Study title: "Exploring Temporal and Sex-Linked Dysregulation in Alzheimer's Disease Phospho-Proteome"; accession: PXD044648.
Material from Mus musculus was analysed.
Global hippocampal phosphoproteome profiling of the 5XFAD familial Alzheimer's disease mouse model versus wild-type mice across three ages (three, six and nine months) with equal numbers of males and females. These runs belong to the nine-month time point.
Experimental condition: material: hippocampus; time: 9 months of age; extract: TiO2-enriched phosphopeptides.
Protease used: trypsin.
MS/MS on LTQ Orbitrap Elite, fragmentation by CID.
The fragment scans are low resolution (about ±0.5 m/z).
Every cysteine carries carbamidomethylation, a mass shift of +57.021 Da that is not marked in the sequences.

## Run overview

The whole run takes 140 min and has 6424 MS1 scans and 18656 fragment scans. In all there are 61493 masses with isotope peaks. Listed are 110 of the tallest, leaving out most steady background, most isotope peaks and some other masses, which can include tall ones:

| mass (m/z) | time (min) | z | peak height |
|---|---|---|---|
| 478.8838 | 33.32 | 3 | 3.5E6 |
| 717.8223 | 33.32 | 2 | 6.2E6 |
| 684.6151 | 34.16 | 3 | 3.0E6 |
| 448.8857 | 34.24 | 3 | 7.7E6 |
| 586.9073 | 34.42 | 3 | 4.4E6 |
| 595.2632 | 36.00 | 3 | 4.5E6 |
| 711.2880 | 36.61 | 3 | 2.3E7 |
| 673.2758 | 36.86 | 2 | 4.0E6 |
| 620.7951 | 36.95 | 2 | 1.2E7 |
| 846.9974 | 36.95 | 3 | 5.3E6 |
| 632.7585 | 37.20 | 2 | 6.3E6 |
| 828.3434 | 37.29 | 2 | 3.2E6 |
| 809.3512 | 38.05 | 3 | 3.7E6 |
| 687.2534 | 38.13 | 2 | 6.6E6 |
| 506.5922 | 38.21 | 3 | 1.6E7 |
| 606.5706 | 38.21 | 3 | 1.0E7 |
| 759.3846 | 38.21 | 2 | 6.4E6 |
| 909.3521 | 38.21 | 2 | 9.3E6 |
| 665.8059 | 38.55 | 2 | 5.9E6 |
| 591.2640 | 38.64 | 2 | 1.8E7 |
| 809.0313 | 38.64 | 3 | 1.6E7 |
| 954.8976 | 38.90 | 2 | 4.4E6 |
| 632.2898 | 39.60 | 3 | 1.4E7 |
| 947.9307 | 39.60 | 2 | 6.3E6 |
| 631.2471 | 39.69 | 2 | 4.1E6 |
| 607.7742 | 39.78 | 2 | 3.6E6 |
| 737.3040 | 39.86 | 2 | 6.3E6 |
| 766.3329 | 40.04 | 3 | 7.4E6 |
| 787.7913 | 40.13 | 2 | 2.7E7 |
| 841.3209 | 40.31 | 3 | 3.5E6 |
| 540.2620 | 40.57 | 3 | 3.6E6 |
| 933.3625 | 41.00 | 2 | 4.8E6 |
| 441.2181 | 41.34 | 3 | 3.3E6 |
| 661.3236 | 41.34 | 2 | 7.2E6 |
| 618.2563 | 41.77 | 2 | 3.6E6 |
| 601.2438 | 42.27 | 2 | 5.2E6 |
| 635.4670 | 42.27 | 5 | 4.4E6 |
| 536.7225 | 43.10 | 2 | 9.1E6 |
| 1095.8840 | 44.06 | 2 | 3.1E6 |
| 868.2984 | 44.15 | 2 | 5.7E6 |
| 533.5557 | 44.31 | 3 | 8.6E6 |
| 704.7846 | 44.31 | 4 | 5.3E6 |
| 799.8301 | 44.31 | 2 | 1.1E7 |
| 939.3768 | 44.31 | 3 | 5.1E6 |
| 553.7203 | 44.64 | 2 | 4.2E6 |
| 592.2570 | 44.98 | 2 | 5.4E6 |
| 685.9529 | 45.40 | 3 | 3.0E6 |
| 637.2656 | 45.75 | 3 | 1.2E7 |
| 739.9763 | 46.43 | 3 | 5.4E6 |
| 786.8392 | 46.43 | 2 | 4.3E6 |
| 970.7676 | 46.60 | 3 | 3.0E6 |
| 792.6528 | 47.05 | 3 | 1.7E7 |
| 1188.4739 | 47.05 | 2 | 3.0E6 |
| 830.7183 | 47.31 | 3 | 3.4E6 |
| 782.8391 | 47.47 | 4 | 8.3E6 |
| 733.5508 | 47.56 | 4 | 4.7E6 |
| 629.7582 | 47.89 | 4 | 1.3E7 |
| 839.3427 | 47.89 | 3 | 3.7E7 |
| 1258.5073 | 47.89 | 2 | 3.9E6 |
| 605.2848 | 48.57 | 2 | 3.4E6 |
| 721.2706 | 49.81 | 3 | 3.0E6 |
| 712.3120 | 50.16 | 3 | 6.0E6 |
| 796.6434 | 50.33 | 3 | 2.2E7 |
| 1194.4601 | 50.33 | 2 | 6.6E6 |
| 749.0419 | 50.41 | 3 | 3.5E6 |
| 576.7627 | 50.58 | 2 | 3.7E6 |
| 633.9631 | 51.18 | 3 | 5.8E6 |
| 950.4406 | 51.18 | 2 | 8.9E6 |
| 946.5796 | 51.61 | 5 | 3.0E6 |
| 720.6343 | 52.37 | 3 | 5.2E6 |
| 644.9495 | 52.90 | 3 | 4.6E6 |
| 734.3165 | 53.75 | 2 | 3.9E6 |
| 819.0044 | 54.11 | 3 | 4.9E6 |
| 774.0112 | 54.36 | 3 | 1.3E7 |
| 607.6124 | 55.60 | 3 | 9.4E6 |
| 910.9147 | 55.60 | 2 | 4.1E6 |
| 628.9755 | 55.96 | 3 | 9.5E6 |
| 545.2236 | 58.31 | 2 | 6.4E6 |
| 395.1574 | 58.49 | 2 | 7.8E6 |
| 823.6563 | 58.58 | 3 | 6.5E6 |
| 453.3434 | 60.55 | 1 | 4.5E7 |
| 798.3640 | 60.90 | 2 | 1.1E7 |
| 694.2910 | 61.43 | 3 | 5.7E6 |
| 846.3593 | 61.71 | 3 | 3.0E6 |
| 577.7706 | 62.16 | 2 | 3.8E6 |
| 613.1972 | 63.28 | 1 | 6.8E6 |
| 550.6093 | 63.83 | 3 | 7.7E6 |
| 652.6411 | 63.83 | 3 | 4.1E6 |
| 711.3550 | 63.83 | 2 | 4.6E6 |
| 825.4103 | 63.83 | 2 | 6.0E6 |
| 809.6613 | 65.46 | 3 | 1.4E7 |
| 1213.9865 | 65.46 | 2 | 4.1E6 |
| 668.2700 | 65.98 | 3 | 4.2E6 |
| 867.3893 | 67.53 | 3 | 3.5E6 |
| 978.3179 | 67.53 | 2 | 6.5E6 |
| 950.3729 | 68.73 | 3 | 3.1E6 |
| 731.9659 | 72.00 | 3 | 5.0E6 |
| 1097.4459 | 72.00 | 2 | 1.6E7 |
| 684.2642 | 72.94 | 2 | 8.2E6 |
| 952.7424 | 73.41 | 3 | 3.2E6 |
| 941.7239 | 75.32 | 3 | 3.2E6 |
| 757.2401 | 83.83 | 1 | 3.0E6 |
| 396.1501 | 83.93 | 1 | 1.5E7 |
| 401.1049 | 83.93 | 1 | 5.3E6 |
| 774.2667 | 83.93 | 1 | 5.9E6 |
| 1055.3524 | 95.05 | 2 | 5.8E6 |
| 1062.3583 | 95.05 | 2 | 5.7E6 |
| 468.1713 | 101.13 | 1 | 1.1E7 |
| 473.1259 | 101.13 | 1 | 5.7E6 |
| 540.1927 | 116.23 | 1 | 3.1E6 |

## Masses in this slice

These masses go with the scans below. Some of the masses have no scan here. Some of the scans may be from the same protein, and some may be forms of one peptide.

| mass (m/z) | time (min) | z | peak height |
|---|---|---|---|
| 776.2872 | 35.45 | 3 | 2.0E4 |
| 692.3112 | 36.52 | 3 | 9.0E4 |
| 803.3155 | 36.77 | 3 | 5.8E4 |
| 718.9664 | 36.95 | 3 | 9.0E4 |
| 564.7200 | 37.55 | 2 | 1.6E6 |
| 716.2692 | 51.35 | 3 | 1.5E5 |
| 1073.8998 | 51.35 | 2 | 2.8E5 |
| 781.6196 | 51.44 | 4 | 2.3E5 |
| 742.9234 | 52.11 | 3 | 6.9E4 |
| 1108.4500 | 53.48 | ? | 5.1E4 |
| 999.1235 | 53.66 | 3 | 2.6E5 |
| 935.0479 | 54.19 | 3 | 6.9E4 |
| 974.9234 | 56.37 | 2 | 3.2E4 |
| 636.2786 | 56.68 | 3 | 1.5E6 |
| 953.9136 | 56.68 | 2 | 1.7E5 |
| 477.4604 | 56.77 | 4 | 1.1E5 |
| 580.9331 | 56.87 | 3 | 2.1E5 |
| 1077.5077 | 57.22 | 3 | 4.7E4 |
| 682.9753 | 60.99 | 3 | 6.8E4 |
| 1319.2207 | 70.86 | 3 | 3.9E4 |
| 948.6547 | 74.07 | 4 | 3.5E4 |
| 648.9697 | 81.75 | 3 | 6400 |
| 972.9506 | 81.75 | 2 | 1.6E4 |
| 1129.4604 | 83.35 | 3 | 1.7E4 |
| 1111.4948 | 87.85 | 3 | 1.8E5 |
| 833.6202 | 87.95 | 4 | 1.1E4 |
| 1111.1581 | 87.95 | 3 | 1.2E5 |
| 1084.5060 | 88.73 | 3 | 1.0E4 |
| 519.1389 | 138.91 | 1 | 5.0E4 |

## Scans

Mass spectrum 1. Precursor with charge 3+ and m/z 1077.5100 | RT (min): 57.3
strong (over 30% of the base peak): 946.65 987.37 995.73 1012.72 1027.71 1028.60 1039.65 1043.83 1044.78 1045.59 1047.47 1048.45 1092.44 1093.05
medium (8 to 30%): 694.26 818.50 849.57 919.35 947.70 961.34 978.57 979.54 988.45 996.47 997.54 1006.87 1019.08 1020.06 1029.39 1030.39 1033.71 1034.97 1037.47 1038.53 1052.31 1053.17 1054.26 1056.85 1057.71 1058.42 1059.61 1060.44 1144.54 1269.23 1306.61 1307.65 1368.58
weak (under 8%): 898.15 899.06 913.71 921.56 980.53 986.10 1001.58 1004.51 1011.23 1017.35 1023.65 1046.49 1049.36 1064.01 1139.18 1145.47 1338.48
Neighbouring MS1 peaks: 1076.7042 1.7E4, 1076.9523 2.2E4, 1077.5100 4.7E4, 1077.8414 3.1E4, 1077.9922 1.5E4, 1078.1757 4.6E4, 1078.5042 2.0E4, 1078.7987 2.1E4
Matched peaks:
* 1306.61 = y12
* 995.73 = y18(2+)
* 1092.44 = y20(2+) +PP
* 1269.23 = y23(2+) +PQQ
* 694.26 = b6
* 919.35 = b8 +PQ
* 1047.47 = b9 +Q
* 1144.54 = b10 +P
* 1338.48 = b12 +PP
* 898.15 = y17-98(2+)
* 946.65 = y18-98(2+) or y17(2+)
* 1043.83 = y19(2+) or y20-98(2+)
* 1048.45 = b9+i
* 1145.47 = b10+i
* 1307.65 = y12+i
What it could be:
1. GLHEEQPQQPPPPPPQS[+79.9663]PEEGTTYIAPTK, 85%
2. something else, 15%
Source protein: Mineralocorticoid receptor (Nr3c2, Q8VII8)

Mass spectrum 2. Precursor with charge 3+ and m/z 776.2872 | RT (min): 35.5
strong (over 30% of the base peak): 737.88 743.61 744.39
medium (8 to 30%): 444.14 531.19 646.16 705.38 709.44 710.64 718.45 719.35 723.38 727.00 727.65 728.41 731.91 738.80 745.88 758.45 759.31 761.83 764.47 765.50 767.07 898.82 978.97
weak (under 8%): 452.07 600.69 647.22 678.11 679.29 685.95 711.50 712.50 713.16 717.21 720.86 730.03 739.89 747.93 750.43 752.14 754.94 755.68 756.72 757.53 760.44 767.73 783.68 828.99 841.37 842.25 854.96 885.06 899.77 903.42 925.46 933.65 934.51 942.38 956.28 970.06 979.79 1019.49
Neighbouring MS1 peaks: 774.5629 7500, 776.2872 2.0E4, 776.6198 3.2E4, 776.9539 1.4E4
Matched peaks:
* 444.14 = y4
* 531.19 = y5 +S
* 646.16 = y6 +D
* 903.42 = y8 +QE
* 713.16 = b6
* 956.28 = b9 +AGD
* 898.82 = b16(2+)
* 723.38 = y14-98(2+)
* 727.65 = b14-98(2+)
* 743.61 = precursor-98(3+)
* 647.22 = y6+i
What it could be:
1. RQSSSS[+79.9663]AGDS[+79.9663]DGEQEDSPATR, 30%
2. RQSS[+79.9663]SSAGDS[+79.9663]DGEQEDSPATR, 20%
3. RQSSS[+79.9663]SAGDS[+79.9663]DGEQEDSPATR, 15%
4. RQS[+79.9663]SSSAGDS[+79.9663]DGEQEDSPATR, 10%
5. something else, 25%
Source protein: N-alpha-acetyltransferase 38, NatC auxiliary subunit (Naa38, Q9D2U5), if the peptide is right

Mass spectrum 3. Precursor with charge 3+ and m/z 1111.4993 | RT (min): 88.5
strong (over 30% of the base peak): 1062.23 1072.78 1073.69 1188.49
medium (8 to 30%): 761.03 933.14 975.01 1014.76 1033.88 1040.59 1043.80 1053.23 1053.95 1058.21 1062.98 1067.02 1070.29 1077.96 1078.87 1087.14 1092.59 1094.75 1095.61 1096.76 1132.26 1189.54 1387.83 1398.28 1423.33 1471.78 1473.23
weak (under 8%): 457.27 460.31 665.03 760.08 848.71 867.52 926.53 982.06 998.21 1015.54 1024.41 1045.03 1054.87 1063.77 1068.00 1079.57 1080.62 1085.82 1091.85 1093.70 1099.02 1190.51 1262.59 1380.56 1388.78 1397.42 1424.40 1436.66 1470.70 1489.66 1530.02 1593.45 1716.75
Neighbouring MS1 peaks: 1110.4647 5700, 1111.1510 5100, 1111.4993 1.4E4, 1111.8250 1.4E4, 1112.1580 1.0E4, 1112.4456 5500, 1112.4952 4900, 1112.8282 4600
Matched peaks:
* 1188.49 = y10
* 982.06 = b17(2+)
* 1072.78 = b18(2+) +T[+79.9663]
* 1436.66 = b24(2+)
* 933.14 = b17-98(2+)
* 1387.83 = b24-98(2+)
* 1423.33 = b25-98(2+)
* 1043.80 = y17-18(2+) or y17-17(2+)
* 1078.87 = precursor-98(3+)
* 1189.54 = y10+i
What it could be:
1. KLES[+79.9663]PPPSTNPFLEDETT[+79.9663]PEMEELALEK as its M+1 isotope, 45%
2. KLESPPPS[+79.9663]TNPFLEDETT[+79.9663]PEMEELALEK as its M+1 isotope, 10%
3. KLESPPPST[+79.9663]NPFLEDETT[+79.9663]PEMEELALEK as its M+1 isotope, 5%
4. something else, 40%
Source protein: Vacuolar protein sorting-associated protein 53 homolog (Vps53, Q8CCB4), if the peptide is right

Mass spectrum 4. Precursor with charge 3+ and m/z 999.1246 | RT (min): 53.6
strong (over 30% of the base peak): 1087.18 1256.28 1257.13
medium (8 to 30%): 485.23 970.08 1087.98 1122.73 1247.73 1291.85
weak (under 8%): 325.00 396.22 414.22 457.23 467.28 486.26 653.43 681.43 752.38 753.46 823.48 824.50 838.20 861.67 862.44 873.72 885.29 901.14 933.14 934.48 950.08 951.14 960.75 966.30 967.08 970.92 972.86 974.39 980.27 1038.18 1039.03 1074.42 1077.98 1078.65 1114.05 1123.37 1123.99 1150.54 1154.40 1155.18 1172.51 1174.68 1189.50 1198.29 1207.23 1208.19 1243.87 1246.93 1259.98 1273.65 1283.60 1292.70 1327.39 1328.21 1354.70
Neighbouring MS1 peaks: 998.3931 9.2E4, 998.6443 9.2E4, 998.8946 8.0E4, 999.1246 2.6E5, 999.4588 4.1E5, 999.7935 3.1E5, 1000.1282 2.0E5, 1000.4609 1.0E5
Matched peaks:
* 1087.18 = y21(2+)
* 1122.73 = y22(2+) +A
* 1256.28 = y25(2+) +PAV
* 1291.85 = y26(2+) +A
* 1327.39 = y27(2+) +A
* 414.22 = b5
* 485.23 = b6 +A
* 752.38 = b9 +PAV
* 1273.65 = b15
* 1038.18 = y21-98(2+)
* 1207.23 = y25-98(2+)
* 396.22 = b5-18
* 966.30 = b22-98(2+)
* 486.26 = b6+i
What it could be:
1. AEAAAAPAVAPGPAQPGHVS[+79.9663]PTPATTS[+79.9663]PGEK, 50%
2. AEAAAAPAVAPGPAQPGHVS[+79.9663]PT[+79.9663]PATTSPGEK, 10%
3. AEAAAAPAVAPGPAQPGHVS[+79.9663]PTPAT[+79.9663]TSPGEK, 10%
4. AEAAAAPAVAPGPAQPGHVS[+79.9663]PTPATT[+79.9663]SPGEK, 5%
5. something else, 25%
Source protein: Numb-like protein (Numbl, O08919)

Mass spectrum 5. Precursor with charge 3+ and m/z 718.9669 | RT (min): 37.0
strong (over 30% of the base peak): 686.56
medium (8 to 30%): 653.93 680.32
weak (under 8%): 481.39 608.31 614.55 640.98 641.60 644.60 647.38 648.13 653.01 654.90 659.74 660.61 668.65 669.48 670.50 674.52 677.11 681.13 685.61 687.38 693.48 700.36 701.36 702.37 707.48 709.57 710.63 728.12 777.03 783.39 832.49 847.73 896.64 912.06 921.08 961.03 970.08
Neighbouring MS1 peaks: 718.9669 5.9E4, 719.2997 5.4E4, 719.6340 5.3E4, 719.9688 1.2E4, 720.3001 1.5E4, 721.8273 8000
Matched peaks:
* 777.03 = y13(2+)
* 921.08 = y16-98(2+)
* 961.03 = y16-18(2+)
* 686.56 = precursor-98(3+)
What it could be:
1. SEEEQS[+79.9663]SAS[+79.9663]VKKDETNVK, 35%
2. SEEEQS[+79.9663]S[+79.9663]ASVKKDETNVK, 25%
3. SEEEQSS[+79.9663]AS[+79.9663]VKKDETNVK, 10%
4. SEEEQS[+79.9663]SASVKKDET[+79.9663]NVK, 10%
5. something else, 20%
Source protein: Heterogeneous nuclear ribonucleoproteins C1/C2 (Hnrnpc, Q9Z204), if the peptide is right

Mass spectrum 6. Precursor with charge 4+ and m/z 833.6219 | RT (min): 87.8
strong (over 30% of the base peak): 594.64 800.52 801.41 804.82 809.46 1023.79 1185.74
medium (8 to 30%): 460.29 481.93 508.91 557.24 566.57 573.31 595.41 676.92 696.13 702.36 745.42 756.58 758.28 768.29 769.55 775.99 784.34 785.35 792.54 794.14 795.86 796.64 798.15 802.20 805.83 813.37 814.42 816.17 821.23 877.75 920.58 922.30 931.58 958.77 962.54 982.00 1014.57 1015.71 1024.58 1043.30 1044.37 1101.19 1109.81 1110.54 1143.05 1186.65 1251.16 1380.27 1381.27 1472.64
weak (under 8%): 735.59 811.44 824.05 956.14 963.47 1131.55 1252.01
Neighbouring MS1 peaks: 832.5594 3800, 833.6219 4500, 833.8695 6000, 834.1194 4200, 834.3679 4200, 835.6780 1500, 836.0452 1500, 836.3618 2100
Matched peaks:
* 460.29 = y4
* 573.31 = y5 +L
* 702.36 = y6 +E
* 962.54 = y8 +ME
* 481.93 = y8(2+)
* 594.64 = y10(2+) +PE
* 1101.19 = y18(2+)
* 1131.55 = b10
* 931.58 = b16(2+)
* 982.00 = b17(2+) +T
* 1185.74 = b20(2+) +T[+79.9663]PE
* 1251.16 = b21(2+) +M
* 1380.27 = b23(2+) +EE
* 813.37 = y7-18
* 814.42 = y7-17
* 811.44 = b7-18
* 696.13 = b13-98(2+)
* 1023.79 = b18-98(2+)
* 800.52 = y13(2+) or b14-18(2+)
* 922.30 = y15(2+) or b16-18(2+)
* 809.46 = precursor-98(4+)
What it could be:
1. KLES[+79.9663]PPPSTNPFLEDETT[+79.9663]PEMEELALEK, 75%
2. KLESPPPS[+79.9663]TNPFLEDETT[+79.9663]PEMEELALEK, 10%
3. something else, 15%
Source protein: Vacuolar protein sorting-associated protein 53 homolog (Vps53, Q8CCB4)

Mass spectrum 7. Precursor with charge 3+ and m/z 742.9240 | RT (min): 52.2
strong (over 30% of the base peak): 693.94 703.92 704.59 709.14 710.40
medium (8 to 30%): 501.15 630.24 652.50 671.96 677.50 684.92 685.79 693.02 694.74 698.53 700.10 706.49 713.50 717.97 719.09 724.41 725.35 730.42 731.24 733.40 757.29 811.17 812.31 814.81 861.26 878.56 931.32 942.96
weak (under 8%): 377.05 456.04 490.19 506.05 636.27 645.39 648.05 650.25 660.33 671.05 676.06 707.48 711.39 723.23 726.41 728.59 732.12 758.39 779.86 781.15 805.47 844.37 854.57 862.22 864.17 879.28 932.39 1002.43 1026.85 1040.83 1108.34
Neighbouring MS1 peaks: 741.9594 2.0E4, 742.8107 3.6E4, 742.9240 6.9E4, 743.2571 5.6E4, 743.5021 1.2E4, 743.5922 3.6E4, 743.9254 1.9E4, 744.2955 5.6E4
Matched peaks:
* 501.15 = y4
* 630.24 = y5 +E
* 844.37 = y7 +IT
* 861.26 = y13(2+)
* 942.96 = y14(2+) +Y
* 1026.85 = y16(2+) +PA
* 1040.83 = b17(2+)
* 700.10 = b12-98(2+)
* 814.81 = b14-98(2+)
* 710.40 = precursor-98(3+)
What it could be:
1. SSPAYCTS[+79.9663]S[+79.9663]S[+79.9663]DITEPEQK, 30%
2. SSPAYCT[+79.9663]S[+79.9663]SS[+79.9663]DITEPEQK, 15%
3. SSPAYCT[+79.9663]SS[+79.9663]S[+79.9663]DITEPEQK, 15%
4. SSPAYCT[+79.9663]S[+79.9663]S[+79.9663]SDITEPEQK, 15%
5. something else, 25%
Source protein: Ras/Rap GTPase-activating protein SynGAP (Syngap1, F6SEU4), if the peptide is right

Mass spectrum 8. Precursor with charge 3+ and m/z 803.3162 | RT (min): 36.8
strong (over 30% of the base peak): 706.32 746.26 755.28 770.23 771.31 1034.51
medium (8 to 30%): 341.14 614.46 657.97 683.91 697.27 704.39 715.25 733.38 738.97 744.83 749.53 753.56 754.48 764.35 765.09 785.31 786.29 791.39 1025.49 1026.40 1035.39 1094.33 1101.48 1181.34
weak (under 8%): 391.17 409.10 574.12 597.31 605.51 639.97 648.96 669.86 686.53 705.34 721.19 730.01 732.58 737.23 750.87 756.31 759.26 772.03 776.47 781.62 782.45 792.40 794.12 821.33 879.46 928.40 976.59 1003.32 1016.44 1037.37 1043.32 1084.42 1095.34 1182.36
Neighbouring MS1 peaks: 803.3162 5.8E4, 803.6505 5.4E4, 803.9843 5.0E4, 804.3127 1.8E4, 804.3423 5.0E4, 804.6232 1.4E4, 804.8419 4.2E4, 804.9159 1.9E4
Matched peaks:
* 341.14 = y3 +PPK
* 821.33 = y7
* 1037.37 = y9 +SE
* 1094.33 = y10 +G
* 1181.34 = y11 +S
* 683.91 = y13(2+) +GQ
* 614.46 = b12(2+)
* 657.97 = b13(2+) +S
* 1034.51 = b20(2+)
* 785.31 = b16-18(2+)
* 879.46 = b18-98(2+)
* 1025.49 = b20-18(2+)
* 1095.34 = y10+i
* 1182.36 = y11+i
What it could be:
1. TGSEHNGPM[+15.9949]DGQSGSETS[+79.9663]PDPPK, 55%
2. TGSEHNGPM[+15.9949]DGQSGSET[+79.9663]SPDPPK, 15%
3. TGS[+79.9663]EHNGPM[+15.9949]DGQSGSETSPDPPK, 10%
4. TGSEHNGPM[+15.9949]DGQSGS[+79.9663]ETSPDPPK, 5%
5. something else, 15%
Source protein: Heat shock 70 kDa protein 4L (Hspa4l, P48722)

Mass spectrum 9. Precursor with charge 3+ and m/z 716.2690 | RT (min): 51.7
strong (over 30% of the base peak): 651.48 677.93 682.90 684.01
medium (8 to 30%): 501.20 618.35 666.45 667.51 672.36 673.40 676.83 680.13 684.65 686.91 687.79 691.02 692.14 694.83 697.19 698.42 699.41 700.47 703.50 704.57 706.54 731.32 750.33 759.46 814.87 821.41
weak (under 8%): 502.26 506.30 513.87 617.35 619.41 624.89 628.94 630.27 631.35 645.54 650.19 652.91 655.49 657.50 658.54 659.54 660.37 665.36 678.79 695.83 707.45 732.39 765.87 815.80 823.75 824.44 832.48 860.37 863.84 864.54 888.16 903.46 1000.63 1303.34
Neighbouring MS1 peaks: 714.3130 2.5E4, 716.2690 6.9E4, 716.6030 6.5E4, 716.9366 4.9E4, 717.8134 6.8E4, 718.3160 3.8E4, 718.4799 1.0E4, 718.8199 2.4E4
Matched peaks:
* 501.20 = y4
* 630.27 = y5 +E
* 731.32 = y6 +T
* 691.02 = y11(2+)
* 821.41 = y13(2+) +CT
* 506.30 = b5
* 666.45 = b6 +C
* 1303.34 = b11
* 759.46 = b13(2+) +IT
* 814.87 = b14-18(2+)
* 684.01 = precursor-98(3+)
* 732.39 = y6+i
What it could be:
1. SSPAYCTS[+79.9663]S[+79.9663]SDITEPEQK, 25%
2. SSPAYCTS[+79.9663]SS[+79.9663]DITEPEQK, 20%
3. SSPAYCT[+79.9663]S[+79.9663]SSDITEPEQK, 10%
4. SSPAYCT[+79.9663]SS[+79.9663]SDITEPEQK, 5%
5. something else, 40%
Source protein: Ras/Rap GTPase-activating protein SynGAP (Syngap1, F6SEU4), if the peptide is right

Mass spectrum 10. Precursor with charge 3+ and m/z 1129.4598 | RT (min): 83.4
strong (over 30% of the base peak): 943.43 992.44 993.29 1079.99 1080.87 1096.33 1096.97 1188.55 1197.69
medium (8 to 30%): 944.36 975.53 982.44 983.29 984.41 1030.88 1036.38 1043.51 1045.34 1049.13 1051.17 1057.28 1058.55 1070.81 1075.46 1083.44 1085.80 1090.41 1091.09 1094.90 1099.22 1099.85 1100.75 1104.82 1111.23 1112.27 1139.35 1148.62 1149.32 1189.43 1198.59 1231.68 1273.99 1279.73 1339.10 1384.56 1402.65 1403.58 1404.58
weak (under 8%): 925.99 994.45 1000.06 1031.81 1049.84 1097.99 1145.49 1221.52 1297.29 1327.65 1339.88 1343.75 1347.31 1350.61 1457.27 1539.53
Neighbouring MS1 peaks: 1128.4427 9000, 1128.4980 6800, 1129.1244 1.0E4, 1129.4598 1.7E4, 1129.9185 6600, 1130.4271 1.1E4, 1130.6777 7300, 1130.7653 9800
Matched peaks:
* 1058.55 = y14
* 1049.13 = y26(2+)
* 1149.32 = y28(2+) +VT
* 1197.69 = y29(2+) +P
* 1188.55 = b9
* 1402.65 = b11 +TL
* 1070.81 = b20(2+)
* 1350.61 = b28(2+)
* 1000.06 = y26-98(2+)
* 943.43 = y25-98(2+) or y24(2+)
* 992.44 = b7 or y25(2+)
* 1096.33 = precursor-98(3+)
* 1189.43 = b9+i
* 1403.58 = b11+i
What it could be:
1. HFTEQWYPVTLPTGS[+79.9663]GGSGGMGSGGGGGSGGGS[+79.9663]GGK as its M+1 isotope, 15%
2. HFTEQWYPVTLPTGSGGS[+79.9663]GGMGSGGGGGSGGGS[+79.9663]GGK as its M+1 isotope, 10%
3. HFTEQWYPVTLPTGS[+79.9663]GGSGGMGSGGGGGS[+79.9663]GGGSGGK as its M+1 isotope, 10%
4. HFTEQWYPVTLPT[+79.9663]GSGGSGGMGSGGGGGSGGGS[+79.9663]GGK as its M+1 isotope, 10%
5. something else, 55%
Source protein: Ras/Rap GTPase-activating protein SynGAP (Syngap1, F6SEU4), if the peptide is right

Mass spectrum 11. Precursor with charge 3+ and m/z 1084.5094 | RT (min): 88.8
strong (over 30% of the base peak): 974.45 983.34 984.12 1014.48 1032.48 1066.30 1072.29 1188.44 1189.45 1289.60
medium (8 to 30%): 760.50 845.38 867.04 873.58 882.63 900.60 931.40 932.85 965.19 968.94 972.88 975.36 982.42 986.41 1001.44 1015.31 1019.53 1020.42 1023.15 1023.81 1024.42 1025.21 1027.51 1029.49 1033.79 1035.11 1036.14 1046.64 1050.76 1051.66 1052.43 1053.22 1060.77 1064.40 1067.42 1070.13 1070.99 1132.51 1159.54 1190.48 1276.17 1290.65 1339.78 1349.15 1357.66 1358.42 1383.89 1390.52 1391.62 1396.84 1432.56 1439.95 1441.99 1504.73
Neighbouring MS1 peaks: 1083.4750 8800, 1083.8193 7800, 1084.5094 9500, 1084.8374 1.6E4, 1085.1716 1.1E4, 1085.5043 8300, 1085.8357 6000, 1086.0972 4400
Matched peaks:
* 1188.44 = y10
* 1289.60 = y11 +T
* 867.04 = b15(2+)
* 931.40 = b16(2+) +E
* 1032.48 = b18(2+) +TT
* 1396.84 = b24(2+)
* 983.34 = b18-98(2+)
* 1439.95 = b26-98(2+)
* 760.50 = b14-98(2+) or y13(2+)
* 882.63 = y15(2+) or b16-98(2+)
* 1357.66 = y24(2+) or b12-18
* 1290.65 = y11+i
What it could be:
1. KLES[+79.9663]PPPSTNPFLEDETTPEMEELALEK, 55%
2. KLESPPPS[+79.9663]TNPFLEDETTPEMEELALEK, 20%
3. KLESPPPST[+79.9663]NPFLEDETTPEMEELALEK, 15%
Source protein: Vacuolar protein sorting-associated protein 53 homolog (Vps53, Q8CCB4)

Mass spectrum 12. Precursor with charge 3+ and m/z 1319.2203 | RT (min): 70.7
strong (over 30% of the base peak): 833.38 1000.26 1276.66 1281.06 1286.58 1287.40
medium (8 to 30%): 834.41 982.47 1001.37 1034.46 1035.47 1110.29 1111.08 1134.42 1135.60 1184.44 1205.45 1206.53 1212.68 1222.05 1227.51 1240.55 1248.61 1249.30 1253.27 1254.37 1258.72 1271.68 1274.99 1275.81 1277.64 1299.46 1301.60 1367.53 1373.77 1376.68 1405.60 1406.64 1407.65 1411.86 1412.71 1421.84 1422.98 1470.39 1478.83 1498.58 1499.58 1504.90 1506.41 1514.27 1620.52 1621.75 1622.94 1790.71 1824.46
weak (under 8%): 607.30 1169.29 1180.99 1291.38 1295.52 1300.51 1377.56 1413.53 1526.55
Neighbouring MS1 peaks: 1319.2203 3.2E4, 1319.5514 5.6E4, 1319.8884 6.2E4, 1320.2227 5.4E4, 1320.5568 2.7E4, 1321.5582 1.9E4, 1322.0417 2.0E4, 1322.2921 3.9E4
Matched peaks:
* 607.30 = y5
* 833.38 = y7 +PE
* 1000.26 = y8 +S[+79.9663]
* 1184.44 = y10 +AL
* 1299.46 = y11 +D
* 1498.58 = y13 +AQ
* 1034.46 = y18(2+)
* 1275.81 = y22(2+)
* 1134.42 = b11
* 1205.45 = b12 +A
* 1405.60 = b14 +AE
* 1620.52 = b16 +TN
* 1478.83 = b28(2+)
* 1291.38 = y23-98(2+)
* 1790.71 = b18-98
* 1180.99 = b23-98(2+)
* 1286.58 = precursor-98(3+)
* 834.41 = y7+i
* 1001.37 = y8+i
* 1135.60 = b11+i
* 1206.53 = b12+i
* 1300.51 = y11+i
* 1406.64 = b14+i
* 1499.58 = y13+i
What it could be:
1. APSPEPPTEEVAAETNST[+79.9663]PDDLEAQDALS[+79.9663]PETTEEK, 45%
2. APSPEPPTEEVAAETNS[+79.9663]TPDDLEAQDALS[+79.9663]PETTEEK, 40%
3. APSPEPPTEEVAAET[+79.9663]NSTPDDLEAQDALS[+79.9663]PETTEEK, 5%
Source protein: NCK-interacting protein with SH3 domain (Nckipsd, Q9ESJ4)

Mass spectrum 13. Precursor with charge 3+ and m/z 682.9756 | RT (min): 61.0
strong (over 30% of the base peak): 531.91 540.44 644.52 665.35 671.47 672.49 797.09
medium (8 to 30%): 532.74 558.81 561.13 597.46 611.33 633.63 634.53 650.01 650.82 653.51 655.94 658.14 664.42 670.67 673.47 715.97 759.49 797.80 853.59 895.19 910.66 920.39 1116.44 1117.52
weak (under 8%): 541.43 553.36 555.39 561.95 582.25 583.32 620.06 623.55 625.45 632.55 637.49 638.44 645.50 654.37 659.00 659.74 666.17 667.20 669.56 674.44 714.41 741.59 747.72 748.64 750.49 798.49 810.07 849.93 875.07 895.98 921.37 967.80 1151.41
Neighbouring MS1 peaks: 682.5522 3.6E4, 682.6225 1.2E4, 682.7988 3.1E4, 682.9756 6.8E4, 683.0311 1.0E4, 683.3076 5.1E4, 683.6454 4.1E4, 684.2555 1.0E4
Matched peaks:
* 540.44 = y9(2+)
* 715.97 = y12(2+) +SPS[+79.9663]
* 759.49 = y13(2+) +S
* 810.07 = y14(2+) +T
* 910.66 = y16(2+) +NS
* 853.59 = y7 or y15(2+)
What it could be:
1. QVNSTSSPS[+79.9663]PEHLLAEDR, 60%
2. QVNSTSS[+79.9663]PSPEHLLAEDR, 20%
3. QVNSTS[+79.9663]SPSPEHLLAEDR, 10%
Source protein: Uracil phosphoribosyltransferase homolog (Uprt, B1AVZ0)

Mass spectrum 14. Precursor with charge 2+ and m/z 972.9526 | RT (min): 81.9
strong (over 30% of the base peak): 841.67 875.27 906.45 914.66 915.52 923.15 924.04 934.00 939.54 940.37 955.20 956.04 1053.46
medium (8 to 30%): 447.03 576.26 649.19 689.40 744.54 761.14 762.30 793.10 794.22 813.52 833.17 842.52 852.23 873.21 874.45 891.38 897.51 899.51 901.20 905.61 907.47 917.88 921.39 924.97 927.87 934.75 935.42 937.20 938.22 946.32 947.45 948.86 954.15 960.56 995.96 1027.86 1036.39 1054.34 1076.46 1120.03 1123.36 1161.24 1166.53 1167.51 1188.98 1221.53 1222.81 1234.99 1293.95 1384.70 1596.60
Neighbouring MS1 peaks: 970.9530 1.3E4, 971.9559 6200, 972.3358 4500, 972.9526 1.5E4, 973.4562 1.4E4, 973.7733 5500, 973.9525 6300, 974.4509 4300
Matched peaks:
* 447.03 = y4
* 576.26 = y5 +E
* 689.40 = y6 +I
* 939.54 = y8 +SY
* 1053.46 = y9 +N
* 1166.53 = y10 +L
* 921.39 = y8-18
* 1036.39 = y9-17
* 649.19 = b5-17
* 762.30 = b6-17
* 874.45 = b7-18
* 875.27 = b7-17
* 1076.46 = b9-17
* 852.23 = y7 or y14(2+)
* 924.04 = precursor-98(2+)
* 940.37 = y8+i
* 1054.34 = y9+i
* 1167.51 = y10+i
What it could be:
1. QLT[+79.9663]QDLLNSYIENEGK, 99%
Source protein: Heat shock 70 kDa protein 4L (Hspa4l, P48722)

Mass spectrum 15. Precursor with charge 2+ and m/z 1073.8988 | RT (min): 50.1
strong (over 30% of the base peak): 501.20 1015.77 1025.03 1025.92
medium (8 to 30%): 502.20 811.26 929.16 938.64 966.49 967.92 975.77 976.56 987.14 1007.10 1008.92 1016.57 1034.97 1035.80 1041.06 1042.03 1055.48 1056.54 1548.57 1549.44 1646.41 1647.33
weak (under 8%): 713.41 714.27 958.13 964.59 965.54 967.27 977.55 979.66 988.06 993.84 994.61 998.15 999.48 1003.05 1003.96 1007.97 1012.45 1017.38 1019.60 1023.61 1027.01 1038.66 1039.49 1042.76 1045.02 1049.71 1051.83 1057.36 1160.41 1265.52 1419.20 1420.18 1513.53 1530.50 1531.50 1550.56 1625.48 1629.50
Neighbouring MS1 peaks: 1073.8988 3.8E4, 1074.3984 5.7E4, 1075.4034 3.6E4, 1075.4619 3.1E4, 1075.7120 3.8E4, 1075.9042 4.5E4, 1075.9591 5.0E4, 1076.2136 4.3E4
Matched peaks:
* 501.20 = y4
* 811.26 = y6 +T[+79.9663]E
* 1039.49 = y8 +DI
* 1646.41 = b14
* 713.41 = y6-98
* 1548.57 = b14-98
* 1025.03 = precursor-98(2+)
* 502.20 = y4+i
* 714.27 = y6-98+i
* 1549.44 = b14-98+i
* 1647.33 = b14+i
What it could be:
1. SS[+79.9663]PAYCTSSSDIT[+79.9663]EPEQK, 10%
2. SSPAYCTS[+79.9663]SSDIT[+79.9663]EPEQK, 10%
3. S[+79.9663]SPAYCTSSSDIT[+79.9663]EPEQK, 10%
4. SSPAYCT[+79.9663]SSSDIT[+79.9663]EPEQK, 5%
5. something else, 65%
Source protein: Ras/Rap GTPase-activating protein SynGAP (Syngap1, F6SEU4), if the peptide is right

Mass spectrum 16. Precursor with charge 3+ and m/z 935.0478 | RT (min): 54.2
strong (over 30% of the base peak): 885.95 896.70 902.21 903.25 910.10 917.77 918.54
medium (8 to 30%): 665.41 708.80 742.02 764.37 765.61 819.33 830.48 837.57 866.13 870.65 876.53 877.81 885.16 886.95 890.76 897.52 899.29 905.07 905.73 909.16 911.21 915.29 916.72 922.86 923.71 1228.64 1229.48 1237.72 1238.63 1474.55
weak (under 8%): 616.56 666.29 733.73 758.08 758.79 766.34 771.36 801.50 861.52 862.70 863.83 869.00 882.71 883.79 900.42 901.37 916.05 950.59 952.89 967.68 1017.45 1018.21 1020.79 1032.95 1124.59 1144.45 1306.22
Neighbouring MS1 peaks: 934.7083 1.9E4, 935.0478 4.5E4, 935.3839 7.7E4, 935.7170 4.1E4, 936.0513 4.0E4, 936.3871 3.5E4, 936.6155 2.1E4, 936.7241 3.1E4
Matched peaks:
* 764.37 = y6
* 950.59 = y8 +GE
* 665.41 = y11(2+) +PS[+79.9663]D
* 708.80 = y12(2+) +S
* 830.48 = y14(2+) +EN
* 866.13 = y15(2+) +A
* 909.16 = y16(2+) +S
* 952.89 = y17(2+) +S
* 1124.59 = y20(2+) +SQQ
* 1237.72 = y22(2+) +PE
* 771.36 = b7
* 899.29 = b8 +Q
* 1144.45 = b11 +SSA
* 1474.55 = b14 +ENS
* 1228.64 = y22-18(2+)
* 918.54 = b17-18(2+)
* 902.21 = precursor-98(3+)
* 900.42 = b8+i
What it could be:
1. SLEPESQQSSAENSPS[+79.9663]DGESSQTWR, 55%
2. SLEPESQQSSAENS[+79.9663]PSDGESSQTWR, 20%
3. SLEPESQQSSAENSPSDGES[+79.9663]SQTWR, 15%
4. SLEPESQQSSAENSPSDGESS[+79.9663]QTWR, 10%
Source protein: Protein HID1 (Hid1, Q8R1F6)

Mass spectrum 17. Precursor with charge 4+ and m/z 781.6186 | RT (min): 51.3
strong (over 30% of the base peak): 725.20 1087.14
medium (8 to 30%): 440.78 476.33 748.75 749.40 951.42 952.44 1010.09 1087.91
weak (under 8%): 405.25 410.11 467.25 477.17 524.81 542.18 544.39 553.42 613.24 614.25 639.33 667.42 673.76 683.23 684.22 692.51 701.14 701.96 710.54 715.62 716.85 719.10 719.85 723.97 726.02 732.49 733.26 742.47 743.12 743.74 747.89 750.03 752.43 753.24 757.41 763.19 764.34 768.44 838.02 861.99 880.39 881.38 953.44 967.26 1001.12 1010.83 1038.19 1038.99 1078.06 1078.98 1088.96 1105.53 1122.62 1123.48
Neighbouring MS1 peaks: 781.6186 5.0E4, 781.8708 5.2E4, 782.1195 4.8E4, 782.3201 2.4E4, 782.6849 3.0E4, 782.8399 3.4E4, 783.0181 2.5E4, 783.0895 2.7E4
Matched peaks:
* 861.99 = y16(2+)
* 1010.09 = y19(2+) +PAQ
* 1087.14 = y21(2+) +PG
* 725.20 = y21(3+)
* 1122.62 = y22(2+) +A
* 748.75 = y22(3+)
* 613.24 = b7
* 880.39 = b10 +PAV
* 440.78 = b10(2+)
* 951.42 = b11 +A
* 476.33 = b11(2+)
* 553.42 = b13(2+) +PG
* 614.25 = b7+i
* 881.38 = b10+i
* 952.44 = b11+i
What it could be:
1. KAEAAAAPAVAPGPAQPGHVS[+79.9663]PTPATTS[+79.9663]PGEK, 60%
2. KAEAAAAPAVAPGPAQPGHVSPT[+79.9663]PATTS[+79.9663]PGEK, 5%
3. KAEAAAAPAVAPGPAQPGHVS[+79.9663]PT[+79.9663]PATTSPGEK, 5%
4. KAEAAAAPAVAPGPAQPGHVS[+79.9663]PTPATT[+79.9663]SPGEK, 5%
5. something else, 25%
Source protein: Numb-like protein (Numbl, O08919), if the peptide is right

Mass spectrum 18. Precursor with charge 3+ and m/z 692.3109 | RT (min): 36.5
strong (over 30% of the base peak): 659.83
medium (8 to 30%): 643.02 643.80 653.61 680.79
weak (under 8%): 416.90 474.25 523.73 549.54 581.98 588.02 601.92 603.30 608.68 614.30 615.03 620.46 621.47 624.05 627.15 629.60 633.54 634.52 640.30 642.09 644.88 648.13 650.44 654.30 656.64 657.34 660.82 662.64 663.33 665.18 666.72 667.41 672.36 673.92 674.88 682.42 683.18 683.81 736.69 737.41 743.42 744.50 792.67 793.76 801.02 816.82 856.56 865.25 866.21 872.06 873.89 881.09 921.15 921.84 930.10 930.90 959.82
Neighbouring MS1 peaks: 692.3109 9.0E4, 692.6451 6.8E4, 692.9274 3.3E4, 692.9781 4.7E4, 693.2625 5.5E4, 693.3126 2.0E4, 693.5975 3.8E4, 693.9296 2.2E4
Matched peaks:
* 930.10 = y16(2+)
* 603.30 = b5
* 643.80 = b17(3+)
* 881.09 = y16-98(2+)
* 659.83 = precursor-98(3+)
What it could be:
1. SEEEQSSAS[+79.9663]VKKDETNVK, 40%
2. SEEEQS[+79.9663]SASVKKDETNVK, 25%
3. SEEEQSSASVKKDET[+79.9663]NVK, 10%
4. SEEEQSS[+79.9663]ASVKKDETNVK, 10%
Source protein: Heterogeneous nuclear ribonucleoproteins C1/C2 (Hnrnpc, Q9Z204)

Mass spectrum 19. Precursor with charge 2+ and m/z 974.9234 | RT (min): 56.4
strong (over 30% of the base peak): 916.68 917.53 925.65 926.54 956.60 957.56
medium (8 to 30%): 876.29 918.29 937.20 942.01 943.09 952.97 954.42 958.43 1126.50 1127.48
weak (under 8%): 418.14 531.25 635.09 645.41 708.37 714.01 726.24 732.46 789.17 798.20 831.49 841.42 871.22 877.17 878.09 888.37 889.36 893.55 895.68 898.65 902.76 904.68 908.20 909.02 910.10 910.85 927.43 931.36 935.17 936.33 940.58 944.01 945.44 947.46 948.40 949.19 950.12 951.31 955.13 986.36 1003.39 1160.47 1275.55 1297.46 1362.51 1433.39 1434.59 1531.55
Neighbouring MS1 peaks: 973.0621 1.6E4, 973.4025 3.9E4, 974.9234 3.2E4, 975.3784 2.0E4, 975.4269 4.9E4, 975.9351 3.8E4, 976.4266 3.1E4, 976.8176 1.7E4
Matched peaks:
* 418.14 = y4
* 531.25 = y5 +L
* 645.41 = y6 +N
* 732.46 = y7 +S
* 986.36 = y9 +S[+79.9663]S
* 1160.47 = y11 +SS
* 1275.55 = y12 +D
* 1362.51 = y13 +S
* 831.49 = y16(2+) +LDA
* 931.36 = y18(2+) +AE
* 789.17 = b8
* 876.29 = b9 +S
* 888.37 = y9-98
* 945.44 = b10-18
* 925.65 = precursor-98(2+)
* 877.17 = b9+i
What it could be:
1. SAELDASDSSS[+79.9663]SSNLSLAK, 45%
2. SAELDASDSSSS[+79.9663]SNLSLAK, 35%
3. SAELDASDSSSSS[+79.9663]NLSLAK, 5%
4. SAELDASDSS[+79.9663]SSSNLSLAK, 5%
Source protein: MAP/microtubule affinity-regulating kinase 3 (Mark3, Q03141)

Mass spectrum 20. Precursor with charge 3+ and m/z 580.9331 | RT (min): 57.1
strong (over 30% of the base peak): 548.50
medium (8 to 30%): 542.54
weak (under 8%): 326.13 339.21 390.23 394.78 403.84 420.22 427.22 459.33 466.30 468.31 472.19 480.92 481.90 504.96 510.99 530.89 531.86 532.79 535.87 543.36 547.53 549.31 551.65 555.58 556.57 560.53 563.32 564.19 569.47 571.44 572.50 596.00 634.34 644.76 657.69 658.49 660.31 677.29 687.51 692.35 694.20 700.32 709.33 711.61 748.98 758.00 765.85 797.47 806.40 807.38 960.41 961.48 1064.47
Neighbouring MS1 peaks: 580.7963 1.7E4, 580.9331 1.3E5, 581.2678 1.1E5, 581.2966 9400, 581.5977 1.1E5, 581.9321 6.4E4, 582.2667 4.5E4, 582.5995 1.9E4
Matched peaks:
* 564.19 = y4
* 657.69 = b10(2+)
* 692.35 = b11-98(2+)
* 748.98 = b12-98(2+)
* 548.50 = precursor-98(3+)
What it could be:
1. LDREYEEEIHS[+79.9663]LK, 99%
Source protein: a variant or close relative of Ras/Rap GTPase-activating protein SynGAP (Syngap1, F6SEU4)

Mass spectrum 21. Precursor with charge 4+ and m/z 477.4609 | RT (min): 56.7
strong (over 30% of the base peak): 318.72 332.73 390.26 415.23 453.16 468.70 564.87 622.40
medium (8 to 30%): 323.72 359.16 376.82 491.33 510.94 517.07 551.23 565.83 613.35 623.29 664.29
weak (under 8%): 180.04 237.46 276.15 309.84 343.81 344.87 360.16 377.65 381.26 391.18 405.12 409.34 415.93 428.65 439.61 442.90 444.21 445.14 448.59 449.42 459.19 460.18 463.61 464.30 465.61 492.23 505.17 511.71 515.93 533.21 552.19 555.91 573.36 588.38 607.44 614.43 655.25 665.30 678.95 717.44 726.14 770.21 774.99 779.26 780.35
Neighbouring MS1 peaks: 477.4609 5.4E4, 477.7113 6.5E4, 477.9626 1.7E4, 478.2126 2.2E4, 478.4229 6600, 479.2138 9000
Matched peaks:
* 359.16 = y3 +PSR
* 564.87 = y9(2+)
* 376.82 = y9(3+)
* 622.40 = y10(2+) +D
* 415.23 = y10(3+)
* 551.23 = b5
* 664.29 = b6 +L
* 332.73 = b6(2+)
* 779.26 = b7 +D
* 390.26 = b7(2+)
* 517.07 = b13(3+)
* 613.35 = y10-18(2+)
* 491.33 = y8(2+) or y12(3+)
* 453.16 = precursor-98(4+)
* 360.16 = y3+i
* 552.19 = b5+i
* 665.30 = b6+i
* 780.35 = b7+i
What it could be:
1. SGKYDLDFKS[+79.9663]PDDPSR, 99%
Source protein: Alpha-enolase (Eno1, P17182)

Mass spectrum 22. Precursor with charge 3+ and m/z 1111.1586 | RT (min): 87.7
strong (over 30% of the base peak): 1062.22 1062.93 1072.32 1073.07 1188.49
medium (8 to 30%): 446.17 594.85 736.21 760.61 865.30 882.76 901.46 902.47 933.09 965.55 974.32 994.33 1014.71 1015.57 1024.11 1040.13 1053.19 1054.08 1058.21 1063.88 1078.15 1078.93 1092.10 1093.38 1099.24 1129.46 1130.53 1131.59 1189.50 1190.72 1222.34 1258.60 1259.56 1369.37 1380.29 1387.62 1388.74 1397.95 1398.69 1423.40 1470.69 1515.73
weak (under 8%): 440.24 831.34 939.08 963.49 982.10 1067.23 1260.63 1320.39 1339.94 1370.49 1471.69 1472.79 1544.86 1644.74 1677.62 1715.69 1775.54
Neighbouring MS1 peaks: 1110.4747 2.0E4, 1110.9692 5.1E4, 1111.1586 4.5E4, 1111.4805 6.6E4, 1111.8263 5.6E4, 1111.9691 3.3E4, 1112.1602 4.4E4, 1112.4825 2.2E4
Matched peaks:
* 831.34 = y7
* 1188.49 = y10 +PEM
* 594.85 = y10(2+)
* 1369.37 = y11 +T[+79.9663]
* 1470.69 = y12 +T
* 1397.95 = y24(2+)
* 1131.59 = b10
* 982.10 = b17(2+)
* 1380.29 = b23(2+)
* 1092.10 = y18-18(2+)
* 1339.94 = y23-18(2+)
* 1388.74 = y24-18(2+)
* 440.24 = b4-98
* 760.61 = b14-98(2+)
* 1715.69 = b15-17
* 882.76 = b16-98(2+)
* 933.09 = b17-98(2+)
* 1387.62 = b24-98(2+)
* 1423.40 = b25-98(2+)
* 1072.32 = b18(2+) or b19-98(2+)
* 1078.93 = precursor-98(3+)
* 1189.50 = y10+i
* 1370.49 = y11+i
What it could be:
1. KLES[+79.9663]PPPSTNPFLEDETT[+79.9663]PEMEELALEK, 60%
2. KLESPPPS[+79.9663]TNPFLEDETT[+79.9663]PEMEELALEK, 20%
3. KLESPPPST[+79.9663]NPFLEDETT[+79.9663]PEMEELALEK, 5%
4. something else, 15%
Source protein: Vacuolar protein sorting-associated protein 53 homolog (Vps53, Q8CCB4)

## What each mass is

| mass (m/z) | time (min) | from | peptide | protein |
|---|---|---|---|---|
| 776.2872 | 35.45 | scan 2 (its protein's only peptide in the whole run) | RQSSSS[+79.9663]AGDS[+79.9663]DGEQEDSPATR (only a guess) | Naa38, if the peptide is right (rests on one peptide) |
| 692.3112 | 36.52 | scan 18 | SEEEQSSAS[+79.9663]VKKDETNVK (site uncertain) | Hnrnpc |
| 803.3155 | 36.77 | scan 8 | TGSEHNGPM[+15.9949]DGQSGSETS[+79.9663]PDPPK (site uncertain) | Hspa4l |
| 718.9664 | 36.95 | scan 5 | SEEEQS[+79.9663]SAS[+79.9663]VKKDETNVK (only a guess) | Hnrnpc, if the peptide is right |
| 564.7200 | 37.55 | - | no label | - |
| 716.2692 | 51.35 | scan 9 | SSPAYCTS[+79.9663]S[+79.9663]SDITEPEQK (only a guess) | Syngap1, if the peptide is right |
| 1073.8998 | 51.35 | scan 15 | SS[+79.9663]PAYCTSSSDIT[+79.9663]EPEQK (only a guess) | Syngap1, if the peptide is right |
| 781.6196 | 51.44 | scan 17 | KAEAAAAPAVAPGPAQPGHVS[+79.9663]PTPATTS[+79.9663]PGEK (uncertain) | Numbl, if the peptide is right |
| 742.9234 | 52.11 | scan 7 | SSPAYCTS[+79.9663]S[+79.9663]S[+79.9663]DITEPEQK (only a guess) | Syngap1, if the peptide is right |
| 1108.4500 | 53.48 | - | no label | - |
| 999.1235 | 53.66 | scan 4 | AEAAAAPAVAPGPAQPGHVS[+79.9663]PTPATTS[+79.9663]PGEK (site uncertain) | Numbl |
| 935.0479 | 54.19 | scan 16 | SLEPESQQSSAENSPS[+79.9663]DGESSQTWR (site uncertain) | Hid1 |
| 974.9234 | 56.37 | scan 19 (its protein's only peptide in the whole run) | SAELDASDSSS[+79.9663]SSNLSLAK (site uncertain) | Mark3 (rests on one peptide) |
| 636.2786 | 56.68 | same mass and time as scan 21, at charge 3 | SGKYDLDFKS[+79.9663]PDDPSR | Eno1 |
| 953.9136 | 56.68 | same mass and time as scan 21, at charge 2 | SGKYDLDFKS[+79.9663]PDDPSR | Eno1 |
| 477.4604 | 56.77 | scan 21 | SGKYDLDFKS[+79.9663]PDDPSR | Eno1 |
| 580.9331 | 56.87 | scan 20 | LDREYEEEIHS[+79.9663]LK | a variant or close relative of Syngap1 |
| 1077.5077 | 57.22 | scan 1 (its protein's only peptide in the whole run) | GLHEEQPQQPPPPPPQS[+79.9663]PEEGTTYIAPTK | Nr3c2 (rests on one peptide) |
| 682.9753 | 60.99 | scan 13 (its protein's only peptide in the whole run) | QVNSTSSPS[+79.9663]PEHLLAEDR (site uncertain) | Uprt (rests on one peptide) |
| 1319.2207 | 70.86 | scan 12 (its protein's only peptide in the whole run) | APSPEPPTEEVAAETNST[+79.9663]PDDLEAQDALS[+79.9663]PETTEEK (site uncertain) | Nckipsd (rests on one peptide) |
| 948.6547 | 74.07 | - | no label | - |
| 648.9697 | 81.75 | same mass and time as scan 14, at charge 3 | QLT[+79.9663]QDLLNSYIENEGK | Hspa4l |
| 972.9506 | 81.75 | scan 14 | QLT[+79.9663]QDLLNSYIENEGK | Hspa4l |
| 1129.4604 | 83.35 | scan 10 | HFTEQWYPVTLPTGS[+79.9663]GGSGGMGSGGGGGSGGGS[+79.9663]GGK as its M+1 isotope (only a guess) | Syngap1, if the peptide is right |
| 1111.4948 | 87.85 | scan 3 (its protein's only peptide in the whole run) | KLES[+79.9663]PPPSTNPFLEDETT[+79.9663]PEMEELALEK as its M+1 isotope (only a guess) | Vps53, if the peptide is right (rests on one peptide) |
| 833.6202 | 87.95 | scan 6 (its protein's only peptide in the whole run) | KLES[+79.9663]PPPSTNPFLEDETT[+79.9663]PEMEELALEK (site uncertain) | Vps53 (rests on one peptide) |
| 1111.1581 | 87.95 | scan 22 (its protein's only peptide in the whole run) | KLES[+79.9663]PPPSTNPFLEDETT[+79.9663]PEMEELALEK (site uncertain) | Vps53 (rests on one peptide) |
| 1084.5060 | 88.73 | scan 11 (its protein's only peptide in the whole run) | KLES[+79.9663]PPPSTNPFLEDETTPEMEELALEK (site uncertain) | Vps53 (rests on one peptide) |
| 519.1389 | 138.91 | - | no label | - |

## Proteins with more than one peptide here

- Scans 8 and 14: 2 peptides of Heat shock 70 kDa protein 4L (Hspa4l, P48722). These scans cover residues 591-606 and 802-824 of its 838 residues.